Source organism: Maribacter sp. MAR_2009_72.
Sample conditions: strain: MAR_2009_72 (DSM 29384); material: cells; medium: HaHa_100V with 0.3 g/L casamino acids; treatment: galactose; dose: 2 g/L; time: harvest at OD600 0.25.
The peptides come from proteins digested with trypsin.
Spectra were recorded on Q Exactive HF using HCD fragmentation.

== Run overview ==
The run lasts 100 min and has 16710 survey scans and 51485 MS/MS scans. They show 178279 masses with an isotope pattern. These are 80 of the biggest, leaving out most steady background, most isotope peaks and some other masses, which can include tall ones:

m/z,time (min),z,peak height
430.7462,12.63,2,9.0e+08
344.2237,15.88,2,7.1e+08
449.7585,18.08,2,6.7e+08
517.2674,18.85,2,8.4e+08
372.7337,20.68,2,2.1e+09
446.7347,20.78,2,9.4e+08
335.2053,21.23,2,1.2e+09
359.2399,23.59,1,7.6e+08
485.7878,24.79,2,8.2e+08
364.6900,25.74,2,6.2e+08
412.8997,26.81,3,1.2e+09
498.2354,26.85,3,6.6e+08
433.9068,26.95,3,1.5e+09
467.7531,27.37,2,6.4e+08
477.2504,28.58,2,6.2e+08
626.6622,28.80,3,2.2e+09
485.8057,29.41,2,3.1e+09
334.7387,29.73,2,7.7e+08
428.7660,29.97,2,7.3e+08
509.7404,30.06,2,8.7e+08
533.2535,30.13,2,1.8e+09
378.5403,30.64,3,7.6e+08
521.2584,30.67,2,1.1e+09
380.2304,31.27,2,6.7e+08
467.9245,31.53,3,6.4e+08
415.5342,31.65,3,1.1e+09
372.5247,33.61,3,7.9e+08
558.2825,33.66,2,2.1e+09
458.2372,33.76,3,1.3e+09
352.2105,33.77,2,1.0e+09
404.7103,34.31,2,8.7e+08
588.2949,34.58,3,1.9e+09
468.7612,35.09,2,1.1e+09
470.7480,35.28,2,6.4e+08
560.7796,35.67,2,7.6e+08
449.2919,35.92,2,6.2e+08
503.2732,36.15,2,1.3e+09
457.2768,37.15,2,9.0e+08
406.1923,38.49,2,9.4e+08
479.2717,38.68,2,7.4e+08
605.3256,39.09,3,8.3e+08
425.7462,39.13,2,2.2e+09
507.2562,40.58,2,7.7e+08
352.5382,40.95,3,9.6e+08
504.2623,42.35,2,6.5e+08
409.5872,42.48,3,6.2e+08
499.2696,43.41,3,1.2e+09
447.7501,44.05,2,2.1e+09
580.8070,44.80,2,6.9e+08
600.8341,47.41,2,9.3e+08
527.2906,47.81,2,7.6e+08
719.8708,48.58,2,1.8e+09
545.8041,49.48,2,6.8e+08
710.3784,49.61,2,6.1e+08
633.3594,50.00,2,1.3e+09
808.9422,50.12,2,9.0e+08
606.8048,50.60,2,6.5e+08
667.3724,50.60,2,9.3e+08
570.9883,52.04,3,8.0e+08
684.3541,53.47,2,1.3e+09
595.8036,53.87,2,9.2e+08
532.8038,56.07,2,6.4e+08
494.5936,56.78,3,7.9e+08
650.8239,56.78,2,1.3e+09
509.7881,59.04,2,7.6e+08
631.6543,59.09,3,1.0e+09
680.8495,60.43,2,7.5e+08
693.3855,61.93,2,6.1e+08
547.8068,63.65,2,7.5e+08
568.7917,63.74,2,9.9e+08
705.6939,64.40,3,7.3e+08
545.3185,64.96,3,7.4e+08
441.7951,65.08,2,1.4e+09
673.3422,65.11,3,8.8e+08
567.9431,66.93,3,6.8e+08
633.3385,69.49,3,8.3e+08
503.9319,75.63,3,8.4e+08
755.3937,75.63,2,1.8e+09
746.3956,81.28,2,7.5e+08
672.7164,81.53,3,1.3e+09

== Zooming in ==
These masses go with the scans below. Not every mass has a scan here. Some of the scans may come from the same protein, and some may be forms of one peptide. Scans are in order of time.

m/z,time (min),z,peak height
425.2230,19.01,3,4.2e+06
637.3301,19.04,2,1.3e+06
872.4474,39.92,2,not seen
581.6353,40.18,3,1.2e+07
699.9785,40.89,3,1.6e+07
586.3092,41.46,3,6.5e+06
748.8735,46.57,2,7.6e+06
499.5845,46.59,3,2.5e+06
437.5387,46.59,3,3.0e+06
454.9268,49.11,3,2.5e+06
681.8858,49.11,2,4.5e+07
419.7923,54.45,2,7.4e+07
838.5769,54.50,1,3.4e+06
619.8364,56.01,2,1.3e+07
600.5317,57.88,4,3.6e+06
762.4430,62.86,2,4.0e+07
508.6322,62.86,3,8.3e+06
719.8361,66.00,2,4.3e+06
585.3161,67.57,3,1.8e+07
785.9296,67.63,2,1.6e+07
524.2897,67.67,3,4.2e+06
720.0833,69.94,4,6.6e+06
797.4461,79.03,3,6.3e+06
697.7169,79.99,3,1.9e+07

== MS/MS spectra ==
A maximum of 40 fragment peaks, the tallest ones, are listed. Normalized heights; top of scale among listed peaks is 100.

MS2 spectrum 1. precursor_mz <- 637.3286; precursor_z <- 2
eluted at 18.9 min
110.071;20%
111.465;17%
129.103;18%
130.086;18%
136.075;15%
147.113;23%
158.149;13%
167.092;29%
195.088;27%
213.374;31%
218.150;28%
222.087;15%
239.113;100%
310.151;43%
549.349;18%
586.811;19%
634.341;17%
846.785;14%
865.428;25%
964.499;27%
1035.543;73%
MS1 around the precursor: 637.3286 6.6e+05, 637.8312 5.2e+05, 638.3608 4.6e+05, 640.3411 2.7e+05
Candidates, best first:
1. THAVNQELYAK: probable
Assignments:
- 239.11: b2
- 1035.54: y9
- 310.15: b3
- 218.15: y2
- 964.50: y8
- 865.43: y7
- 147.11: y1
- 110.07: H immonium
- 586.81: y10++
- 129.10: y1-H2O
- 130.09: y1-NH3
- 136.08: Y immonium

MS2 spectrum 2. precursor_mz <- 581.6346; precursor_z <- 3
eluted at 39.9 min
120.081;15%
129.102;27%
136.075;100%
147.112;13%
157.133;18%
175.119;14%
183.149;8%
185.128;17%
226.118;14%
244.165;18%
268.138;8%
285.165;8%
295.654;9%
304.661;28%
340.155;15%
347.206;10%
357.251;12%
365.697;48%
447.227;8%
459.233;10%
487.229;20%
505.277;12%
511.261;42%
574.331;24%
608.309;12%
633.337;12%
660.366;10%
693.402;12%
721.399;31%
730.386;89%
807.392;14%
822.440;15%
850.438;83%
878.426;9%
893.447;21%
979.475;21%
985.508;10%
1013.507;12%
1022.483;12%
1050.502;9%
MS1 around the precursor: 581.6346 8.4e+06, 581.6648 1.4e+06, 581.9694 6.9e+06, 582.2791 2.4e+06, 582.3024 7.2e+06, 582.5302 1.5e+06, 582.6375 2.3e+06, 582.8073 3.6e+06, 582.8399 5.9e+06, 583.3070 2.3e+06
Candidates, best first:
1. QRPEPLEYPQNFPK: secure
Assignments:
- 136.08: Y immonium
- 730.39: y6
- 850.44: b7
- 365.70: y6++
- 511.26: b4
- 721.40: b6
- 304.66: b5++
- 129.10: y1-H2O
- 893.45: y7
- 487.23: internal PQNF
- 244.17: y2
- 120.08: F immonium
- 822.44: a7
- 226.12: internal PQ
- 147.11: y1
- 693.40: a6
- 608.31: b5
- 505.28: y4
- 633.34: y5
- 1013.51: b8
- 1022.48: y8
- 985.51: a8
- 295.65: b5-H2O++
- 285.17: b2
- 447.23: y7++
- 268.14: b2-NH3

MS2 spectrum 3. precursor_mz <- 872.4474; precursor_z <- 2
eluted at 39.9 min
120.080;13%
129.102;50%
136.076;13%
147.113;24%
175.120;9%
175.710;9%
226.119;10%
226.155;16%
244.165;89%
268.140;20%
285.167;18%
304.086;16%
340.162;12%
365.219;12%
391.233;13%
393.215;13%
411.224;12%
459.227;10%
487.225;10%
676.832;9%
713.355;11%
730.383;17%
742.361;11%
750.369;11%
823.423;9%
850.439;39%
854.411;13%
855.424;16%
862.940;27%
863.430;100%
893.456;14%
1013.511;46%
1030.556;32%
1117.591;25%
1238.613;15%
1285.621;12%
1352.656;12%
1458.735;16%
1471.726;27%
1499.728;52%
Candidates, best first:
1. QRPEPLEYPQNFPK selected as M+1: secure
Assignments:
- 863.43: prec-NH3++
- 244.17: y2
- 1499.73: b12
- 129.10: y1-H2O
- 1013.51: b8
- 850.44: b7
- 1471.73: a12
- 862.94: prec-H2O++
- 147.11: y1
- 268.14: b2-NH3
- 285.17: b2
- 730.38: y6
- 1458.74: y12
- 226.16: y2-H2O
- 1238.61: b10
- 893.46: y7
- 391.23: y3
- 120.08: F immonium
- 136.08: Y immonium
- 1352.66: b11
- 340.16: internal PQN
- 750.37: b12++
- 713.36: y6-NH3
- 226.12: internal PQ
- 676.83: b11++

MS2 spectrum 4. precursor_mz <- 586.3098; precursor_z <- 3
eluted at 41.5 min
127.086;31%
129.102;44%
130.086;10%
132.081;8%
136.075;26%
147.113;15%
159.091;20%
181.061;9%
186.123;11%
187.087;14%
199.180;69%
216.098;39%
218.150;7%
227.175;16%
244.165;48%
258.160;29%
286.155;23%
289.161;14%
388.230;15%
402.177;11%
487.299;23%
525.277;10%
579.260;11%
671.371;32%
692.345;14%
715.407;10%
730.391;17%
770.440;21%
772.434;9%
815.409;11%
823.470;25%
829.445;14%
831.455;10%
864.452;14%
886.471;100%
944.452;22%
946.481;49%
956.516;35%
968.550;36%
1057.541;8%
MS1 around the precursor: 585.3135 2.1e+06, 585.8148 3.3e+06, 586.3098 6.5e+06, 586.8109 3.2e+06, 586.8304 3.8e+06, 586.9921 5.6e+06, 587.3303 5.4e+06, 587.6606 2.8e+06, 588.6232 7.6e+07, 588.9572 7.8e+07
Candidates, best first:
1. QRPE(+14.02)PLEYPQNFPK: outside chance
Assignments:
- 244.17: y2
- 129.10: y1-H2O
- 136.08: Y immonium
- 730.39: y6
- 147.11: y1
- 864.45: b7
- 525.28: b4
- 130.09: y1-NH3

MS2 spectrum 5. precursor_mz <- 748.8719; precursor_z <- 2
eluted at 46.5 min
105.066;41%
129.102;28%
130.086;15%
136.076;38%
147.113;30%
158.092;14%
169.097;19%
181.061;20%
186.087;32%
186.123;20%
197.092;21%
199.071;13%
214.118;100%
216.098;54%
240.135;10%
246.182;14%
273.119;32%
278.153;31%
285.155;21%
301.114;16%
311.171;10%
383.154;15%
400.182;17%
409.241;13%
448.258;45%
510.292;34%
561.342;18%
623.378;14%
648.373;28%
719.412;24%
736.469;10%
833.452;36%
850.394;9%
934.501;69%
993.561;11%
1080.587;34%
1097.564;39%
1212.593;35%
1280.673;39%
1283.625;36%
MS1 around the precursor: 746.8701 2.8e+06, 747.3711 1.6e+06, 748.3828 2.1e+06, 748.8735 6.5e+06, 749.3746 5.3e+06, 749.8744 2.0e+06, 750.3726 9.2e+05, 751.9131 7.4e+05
Candidates, best first:
1. VNADYTNASIGIMK: secure
Assignments:
- 214.12: b2
- 934.50: y9
- 216.10: internal TN
- 448.26: y4
- 1097.56: y10
- 136.08: Y immonium
- 833.45: y8
- 1283.63: y12
- 1212.59: y11
- 273.12: internal NAS
- 186.09: internal NA
- 278.15: y2
- 147.11: y1
- 648.37: y6
- 129.10: y1-H2O
- 719.41: y7
- 285.16: b3
- 197.09: b2-NH3
- 186.12: a2
- 561.34: y5
- 400.18: b4
- 301.11: internal NAD
- 130.09: y1-NH3
- 383.15: b4-NH3
- 158.09: internal NA-CO

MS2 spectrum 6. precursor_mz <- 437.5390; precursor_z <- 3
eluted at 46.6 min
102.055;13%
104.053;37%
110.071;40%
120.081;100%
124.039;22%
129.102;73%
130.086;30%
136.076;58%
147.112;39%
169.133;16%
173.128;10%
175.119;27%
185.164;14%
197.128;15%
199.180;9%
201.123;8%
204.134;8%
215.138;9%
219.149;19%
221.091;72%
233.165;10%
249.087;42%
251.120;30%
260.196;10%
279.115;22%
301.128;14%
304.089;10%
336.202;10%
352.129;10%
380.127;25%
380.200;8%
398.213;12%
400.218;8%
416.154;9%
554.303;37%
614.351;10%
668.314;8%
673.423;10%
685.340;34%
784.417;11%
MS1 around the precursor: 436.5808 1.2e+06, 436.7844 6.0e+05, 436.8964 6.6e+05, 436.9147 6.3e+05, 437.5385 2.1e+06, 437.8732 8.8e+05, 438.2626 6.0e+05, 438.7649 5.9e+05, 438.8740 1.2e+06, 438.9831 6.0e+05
Candidates, best first: no reliable match

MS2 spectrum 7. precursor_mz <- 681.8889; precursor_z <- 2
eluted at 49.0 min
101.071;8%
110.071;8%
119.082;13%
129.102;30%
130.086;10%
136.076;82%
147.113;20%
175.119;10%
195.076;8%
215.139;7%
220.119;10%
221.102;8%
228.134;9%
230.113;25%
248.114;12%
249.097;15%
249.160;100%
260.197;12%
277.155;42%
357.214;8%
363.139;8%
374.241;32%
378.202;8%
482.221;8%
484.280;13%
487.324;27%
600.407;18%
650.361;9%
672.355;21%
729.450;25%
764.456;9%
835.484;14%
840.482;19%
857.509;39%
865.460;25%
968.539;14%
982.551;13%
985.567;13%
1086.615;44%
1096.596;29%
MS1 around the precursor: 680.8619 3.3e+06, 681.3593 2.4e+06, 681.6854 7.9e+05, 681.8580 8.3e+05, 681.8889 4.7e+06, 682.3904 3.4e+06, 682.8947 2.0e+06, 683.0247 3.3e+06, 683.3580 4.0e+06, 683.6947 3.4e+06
Candidates, best first:
1. YLTQQEIINLK: probable
Assignments:
- 249.16: a2
- 136.08: Y immonium
- 1086.62: y9
- 277.16: b2
- 857.51: y7
- 374.24: y3
- 129.10: y1-H2O
- 487.32: y4
- 230.11: internal TQ
- 729.45: y6
- 147.11: y1
- 840.48: y7-NH3
- 600.41: y5
- 968.54: y8-NH3
- 985.57: y8
- 484.28: y8-H2O++
- 260.20: y2
- 130.09: y1-NH3
- 228.13: internal IN
- 357.21: y3-NH3
- 378.20: b3
- 101.07: Q immonium
- 215.14: internal LT

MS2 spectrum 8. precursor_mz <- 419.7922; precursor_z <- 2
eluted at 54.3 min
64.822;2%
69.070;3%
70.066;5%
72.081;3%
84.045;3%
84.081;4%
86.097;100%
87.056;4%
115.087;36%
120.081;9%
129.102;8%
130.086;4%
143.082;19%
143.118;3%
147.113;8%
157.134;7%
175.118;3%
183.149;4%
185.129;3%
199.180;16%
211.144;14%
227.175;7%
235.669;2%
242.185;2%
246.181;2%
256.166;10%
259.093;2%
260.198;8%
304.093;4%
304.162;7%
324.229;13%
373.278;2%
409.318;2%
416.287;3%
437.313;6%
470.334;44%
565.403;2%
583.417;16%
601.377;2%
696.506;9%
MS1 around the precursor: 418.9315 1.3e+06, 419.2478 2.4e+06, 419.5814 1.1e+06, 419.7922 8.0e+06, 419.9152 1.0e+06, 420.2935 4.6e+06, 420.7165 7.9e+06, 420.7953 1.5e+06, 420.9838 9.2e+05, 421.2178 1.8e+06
Candidates, best first:
1. AAILPLLK: probable
Assignments:
- 86.10: L/I immonium
- 470.33: y4
- 115.09: a2
- 143.08: b2
- 199.18: internal IL-CO
- 583.42: y5
- 211.14: internal LP
- 324.23: internal ILP
- 256.17: b3
- 696.51: y6
- 147.11: y1
- 260.20: y2
- 129.10: y1-H2O
- 157.13: internal AI-CO
- 227.18: internal IL
- 437.31: internal ILPL
- 70.07: P immonium
- 183.15: internal LP-CO
- 84.08: K-NH3 immonium
- 130.09: y1-NH3
- 185.13: internal AI
- 242.19: y2-H2O
- 373.28: y3
- 235.67: y4++

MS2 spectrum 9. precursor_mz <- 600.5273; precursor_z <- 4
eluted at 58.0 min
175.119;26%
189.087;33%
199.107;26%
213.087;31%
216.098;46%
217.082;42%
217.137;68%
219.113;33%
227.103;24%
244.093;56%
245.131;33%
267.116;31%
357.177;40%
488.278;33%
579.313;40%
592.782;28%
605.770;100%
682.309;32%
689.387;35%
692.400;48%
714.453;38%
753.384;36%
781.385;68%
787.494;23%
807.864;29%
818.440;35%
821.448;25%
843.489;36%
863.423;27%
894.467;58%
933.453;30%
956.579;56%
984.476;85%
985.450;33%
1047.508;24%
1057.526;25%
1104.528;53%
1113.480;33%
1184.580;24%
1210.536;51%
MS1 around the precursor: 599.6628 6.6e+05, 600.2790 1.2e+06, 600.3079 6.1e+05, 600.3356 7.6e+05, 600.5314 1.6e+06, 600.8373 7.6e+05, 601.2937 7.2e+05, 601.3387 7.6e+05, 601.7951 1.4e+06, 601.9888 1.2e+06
Candidates, best first:
1. ATLSHGDVLYMPEGYWHYMK selected as M+1: probable
Assignments:
- 605.77: y9++
- 781.39: b8
- 894.47: b9
- 1210.54: y9
- 753.38: a8
- 1113.48: y8
- 682.31: b7
- 1057.53: b10

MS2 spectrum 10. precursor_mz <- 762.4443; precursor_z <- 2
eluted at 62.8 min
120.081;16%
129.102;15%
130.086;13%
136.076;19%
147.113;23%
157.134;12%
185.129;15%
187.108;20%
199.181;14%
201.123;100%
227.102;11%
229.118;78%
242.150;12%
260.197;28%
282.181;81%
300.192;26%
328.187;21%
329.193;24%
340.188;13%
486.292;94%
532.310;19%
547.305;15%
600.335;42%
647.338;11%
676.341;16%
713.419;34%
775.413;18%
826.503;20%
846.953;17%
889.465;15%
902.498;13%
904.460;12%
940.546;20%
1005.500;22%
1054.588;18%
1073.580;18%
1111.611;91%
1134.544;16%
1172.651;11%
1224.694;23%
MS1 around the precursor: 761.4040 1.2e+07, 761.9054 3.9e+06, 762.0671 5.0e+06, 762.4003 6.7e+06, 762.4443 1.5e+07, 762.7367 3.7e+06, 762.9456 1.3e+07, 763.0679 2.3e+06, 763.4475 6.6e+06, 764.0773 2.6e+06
Candidates, best first:
1. VSLLGNNLLNPEIK: secure
Assignments:
- 201.12: internal SL
- 486.29: y4
- 1111.61: y10
- 282.18: b3-H2O
- 600.34: y5
- 713.42: y6
- 260.20: y2
- 300.19: b3
- 1224.69: y11
- 147.11: y1
- 187.11: b2
- 940.55: y8
- 826.50: y7
- 1054.59: y9
- 129.10: y1-H2O
- 547.31: y10-H2O++
- 130.09: y1-NH3
- 340.19: internal PEI
- 227.10: internal PE
Likely co-fragmented peptide: DLVYTPNAHTVAIELDGGASLK/3 at m/z 762.07, with b2 229.12, b3 328.19, y6 532.31, y7 647.34, y9 889.47, y11 1073.58, y12 1172.65

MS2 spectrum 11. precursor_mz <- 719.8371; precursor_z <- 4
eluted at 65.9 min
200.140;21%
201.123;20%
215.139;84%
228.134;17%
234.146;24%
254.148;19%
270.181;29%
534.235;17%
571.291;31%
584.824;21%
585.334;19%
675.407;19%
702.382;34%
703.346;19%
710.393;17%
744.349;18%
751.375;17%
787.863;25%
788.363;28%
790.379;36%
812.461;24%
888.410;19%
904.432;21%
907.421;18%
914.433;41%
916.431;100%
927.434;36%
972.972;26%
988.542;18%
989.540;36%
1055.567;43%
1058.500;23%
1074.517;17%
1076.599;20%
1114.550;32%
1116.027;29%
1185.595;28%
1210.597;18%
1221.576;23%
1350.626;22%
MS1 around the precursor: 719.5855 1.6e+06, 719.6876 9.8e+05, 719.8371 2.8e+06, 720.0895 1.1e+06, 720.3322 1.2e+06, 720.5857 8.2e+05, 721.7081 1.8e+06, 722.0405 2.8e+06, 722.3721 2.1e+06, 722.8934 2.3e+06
Candidates, best first:
1. TLANGGMDGNIGTVSHEFFHSWNVER selected as M+1: probable
2. TLAN(+0.98)GGMDGNIGTVSHEFFHSWNVER: outside chance
A deamidated peptide is hard to tell from a heavier isotope of the unmodified one.
Assignments, taking the likeliest candidate:
- 916.43: y15++
- 215.14: b2
- 790.38: y6
- 927.43: y7
- 1116.03: y19++
- 788.36: y12++ M+1
- 972.97: y16++
- 787.86: y12++
- 1058.50: y18++
- 1221.58: y9
- 1350.63: y10
- 200.14: internal NI-CO
- 201.12: internal TV
- 703.35: y5
- 907.42: y15-H2O++
- 744.35: y11++
- 1074.52: y8
- 228.13: internal NI

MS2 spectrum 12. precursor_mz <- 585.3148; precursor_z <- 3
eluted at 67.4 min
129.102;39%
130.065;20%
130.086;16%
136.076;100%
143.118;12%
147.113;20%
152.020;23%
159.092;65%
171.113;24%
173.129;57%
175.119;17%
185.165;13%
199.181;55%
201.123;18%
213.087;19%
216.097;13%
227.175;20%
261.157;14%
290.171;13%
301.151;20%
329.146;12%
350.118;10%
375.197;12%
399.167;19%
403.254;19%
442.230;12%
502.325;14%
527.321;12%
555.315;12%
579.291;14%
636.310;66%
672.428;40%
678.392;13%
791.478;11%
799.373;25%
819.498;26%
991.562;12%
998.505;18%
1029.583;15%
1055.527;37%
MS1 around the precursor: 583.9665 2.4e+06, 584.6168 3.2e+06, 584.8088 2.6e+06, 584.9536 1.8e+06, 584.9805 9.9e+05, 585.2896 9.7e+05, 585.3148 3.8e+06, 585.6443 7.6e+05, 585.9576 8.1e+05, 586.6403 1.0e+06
Candidates, best first:
1. SLSQQAFAELFDLKR selected as M+1: probable
Assignments:
- 173.13: a2
- 201.12: b2
- 175.12: y1
- 678.39: y5
- 991.56: y8
- 791.48: y6

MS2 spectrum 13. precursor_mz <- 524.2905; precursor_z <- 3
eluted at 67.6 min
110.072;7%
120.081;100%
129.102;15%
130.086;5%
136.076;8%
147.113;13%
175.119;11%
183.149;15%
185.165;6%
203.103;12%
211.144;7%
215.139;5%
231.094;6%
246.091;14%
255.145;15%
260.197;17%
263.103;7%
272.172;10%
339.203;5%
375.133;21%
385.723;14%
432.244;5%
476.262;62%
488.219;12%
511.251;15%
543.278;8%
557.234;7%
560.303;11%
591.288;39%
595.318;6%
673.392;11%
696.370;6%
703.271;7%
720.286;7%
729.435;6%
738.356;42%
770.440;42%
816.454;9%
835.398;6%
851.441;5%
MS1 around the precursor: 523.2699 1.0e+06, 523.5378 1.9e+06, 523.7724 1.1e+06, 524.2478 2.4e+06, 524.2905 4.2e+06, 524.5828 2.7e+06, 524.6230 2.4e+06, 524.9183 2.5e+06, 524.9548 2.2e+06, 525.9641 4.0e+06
Candidates, best first:
1. NMEIISIPLQGDLK: secure
Assignments:
- 770.44: y7
- 375.13: b3
- 260.20: y2
- 511.25: internal PLQGD
- 129.10: y1-H2O
- 385.72: y7++
- 246.09: b2
- 147.11: y1
- 488.22: b4
- 560.30: y5
- 673.39: y6
- 543.28: y5-NH3
- 432.24: y4
- 130.09: y1-NH3
- 339.20: internal PLQ
Likely co-fragmented peptide: NSQADGFIFDGFPR/3 at m/z 524.25, with y1 175.12, y2 272.17, y4 476.26, y5 591.29, y6 738.36, y7 851.44

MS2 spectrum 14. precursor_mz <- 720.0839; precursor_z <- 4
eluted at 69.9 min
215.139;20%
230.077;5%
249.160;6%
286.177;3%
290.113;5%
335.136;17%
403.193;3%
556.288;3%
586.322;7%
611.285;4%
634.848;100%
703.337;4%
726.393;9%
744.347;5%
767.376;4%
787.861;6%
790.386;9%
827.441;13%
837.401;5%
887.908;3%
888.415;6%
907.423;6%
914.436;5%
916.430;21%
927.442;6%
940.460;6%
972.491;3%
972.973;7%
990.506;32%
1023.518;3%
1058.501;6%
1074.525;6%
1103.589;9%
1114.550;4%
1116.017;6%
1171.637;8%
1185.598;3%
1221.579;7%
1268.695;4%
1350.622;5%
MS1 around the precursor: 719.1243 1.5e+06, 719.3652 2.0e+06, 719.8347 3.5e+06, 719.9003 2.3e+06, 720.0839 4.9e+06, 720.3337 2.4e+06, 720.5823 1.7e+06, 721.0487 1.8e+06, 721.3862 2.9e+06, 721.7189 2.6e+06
Candidates, best first:
1. TLAN(+0.98)GGMDGNIGTVSHEFFHSWNVER selected as M+1: favoured
2. TLANGGMDGNIGTVSHEFFHSWNVER selected as M+2: outside chance
A deamidated peptide is hard to tell from a heavier isotope of the unmodified one.
Assignments, taking the likeliest candidate:
- 916.43: y15++
- 215.14: b2
- 790.39: y6
- 1221.58: y9
- 972.97: y16++
- 1116.02: y19++
- 787.86: y12++
- 1058.50: y18++
- 1074.53: y8
- 927.44: y7
- 907.42: y15-H2O++
- 744.35: y11++
- 1350.62: y10
- 837.40: y13++
- 230.08: internal N(+0.98)GG
- 286.18: b3

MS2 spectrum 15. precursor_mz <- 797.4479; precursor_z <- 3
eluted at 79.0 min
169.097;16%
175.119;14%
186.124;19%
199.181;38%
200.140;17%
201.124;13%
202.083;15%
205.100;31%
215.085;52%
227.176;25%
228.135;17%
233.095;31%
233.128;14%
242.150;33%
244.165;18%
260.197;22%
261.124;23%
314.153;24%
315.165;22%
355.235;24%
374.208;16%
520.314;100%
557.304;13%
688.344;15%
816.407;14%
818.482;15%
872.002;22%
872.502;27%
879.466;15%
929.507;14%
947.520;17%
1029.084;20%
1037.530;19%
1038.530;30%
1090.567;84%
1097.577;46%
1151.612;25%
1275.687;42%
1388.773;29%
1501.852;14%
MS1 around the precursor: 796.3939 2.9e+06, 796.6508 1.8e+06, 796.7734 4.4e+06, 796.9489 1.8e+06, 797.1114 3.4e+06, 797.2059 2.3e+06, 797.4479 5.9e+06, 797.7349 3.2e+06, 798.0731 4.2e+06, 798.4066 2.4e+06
Candidates, best first:
1. MTVSNILQILGKPNWAFNTLK selected as M+2: probable
Assignments:
- 1090.57: y9
- 215.09: b2-H2O
- 1275.69: y11
- 233.10: b2
- 205.10: a2
- 1388.77: y12
- 872.50: y15++ M+1
- 355.24: internal ILQ
- 314.15: b3-H2O
- 315.17: internal SNI
- 872.00: y15++
- 260.20: y2
- 1029.08: y18++
- 879.47: y7
- 1501.85: y13

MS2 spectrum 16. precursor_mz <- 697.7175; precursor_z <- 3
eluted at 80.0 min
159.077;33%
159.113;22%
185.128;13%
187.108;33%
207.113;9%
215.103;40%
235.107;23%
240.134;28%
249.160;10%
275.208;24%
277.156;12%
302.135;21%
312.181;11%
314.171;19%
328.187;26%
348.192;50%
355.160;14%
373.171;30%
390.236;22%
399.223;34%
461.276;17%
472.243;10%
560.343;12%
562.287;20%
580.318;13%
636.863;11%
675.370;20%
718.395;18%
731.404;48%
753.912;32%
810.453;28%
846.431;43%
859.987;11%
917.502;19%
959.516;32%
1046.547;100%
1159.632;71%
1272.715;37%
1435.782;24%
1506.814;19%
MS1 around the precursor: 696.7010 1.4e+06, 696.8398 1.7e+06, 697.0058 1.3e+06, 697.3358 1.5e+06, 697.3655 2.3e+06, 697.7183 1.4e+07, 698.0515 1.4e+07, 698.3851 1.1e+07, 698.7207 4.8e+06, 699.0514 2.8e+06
Candidates, best first:
1. ASVDVIAYLLSLDGNAVDKK: secure
Assignments:
- 1046.55: y10
- 1159.63: y11
- 348.19: internal IAY
- 731.40: y7
- 846.43: y8
- 215.10: internal VD
- 1272.72: y12
- 399.22: internal DVIA
- 159.08: b2
- 187.11: y3-NH3++
- 753.91: y14++
- 959.52: y9
- 373.17: b4
- 810.45: y15++
- 240.13: b3-H2O
- 328.19: internal DVI
- 275.21: y2
- 1435.78: y13
- 235.11: internal AY
- 390.24: y3
- 302.14: internal SVD
- 1506.81: y14
- 314.17: internal VDV
- 917.50: y17++
- 718.40: y13++
- 461.28: internal IAYL
- 355.16: b4-H2O
- 185.13: internal IA
- 580.32: y11++
- 277.16: internal YL
- 560.34: y5
- 636.86: y12++
- 859.99: y16++
- 249.16: internal YL-CO
- 472.24: b5
- 207.11: internal AY-CO

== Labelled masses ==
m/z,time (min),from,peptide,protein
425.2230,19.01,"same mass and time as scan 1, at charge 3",THAVNQELYAK,-
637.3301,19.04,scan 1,THAVNQELYAK,-
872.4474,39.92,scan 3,QRPEPLEYPQNFPK selected as M+1,-
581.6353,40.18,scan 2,QRPEPLEYPQNFPK,-
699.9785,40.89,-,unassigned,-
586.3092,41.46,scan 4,QRPE(+14.02)PLEYPQNFPK (only a guess),-
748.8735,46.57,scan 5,VNADYTNASIGIMK,-
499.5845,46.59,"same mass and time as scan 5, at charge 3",VNADYTNASIGIMK,-
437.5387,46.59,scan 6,unassigned,-
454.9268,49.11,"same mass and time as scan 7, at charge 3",YLTQQEIINLK,-
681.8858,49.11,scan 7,YLTQQEIINLK,-
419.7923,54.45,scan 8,AAILPLLK,-
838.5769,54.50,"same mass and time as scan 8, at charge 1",AAILPLLK,-
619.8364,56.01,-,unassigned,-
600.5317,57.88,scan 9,ATLSHGDVLYMPEGYWHYMK selected as M+1,-
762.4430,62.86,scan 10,VSLLGNNLLNPEIK,-
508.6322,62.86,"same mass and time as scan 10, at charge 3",VSLLGNNLLNPEIK,-
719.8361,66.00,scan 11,TLANGGMDGNIGTVSHEFFHSWNVER selected as M+1,-
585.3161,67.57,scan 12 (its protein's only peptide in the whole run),SLSQQAFAELFDLKR selected as M+1,"DNA-binding transcriptional regulator, XRE-family HTH domain (A0ABY0UCT8) (rests on one peptide)"
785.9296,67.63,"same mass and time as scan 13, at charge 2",NMEIISIPLQGDLK,-
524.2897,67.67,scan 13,NMEIISIPLQGDLK,-
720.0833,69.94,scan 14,TLAN(+0.98)GGMDGNIGTVSHEFFHSWNVER selected as M+1 (uncertain),-
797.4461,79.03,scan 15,MTVSNILQILGKPNWAFNTLK selected as M+2,-
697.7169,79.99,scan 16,ASVDVIAYLLSLDGNAVDKK,-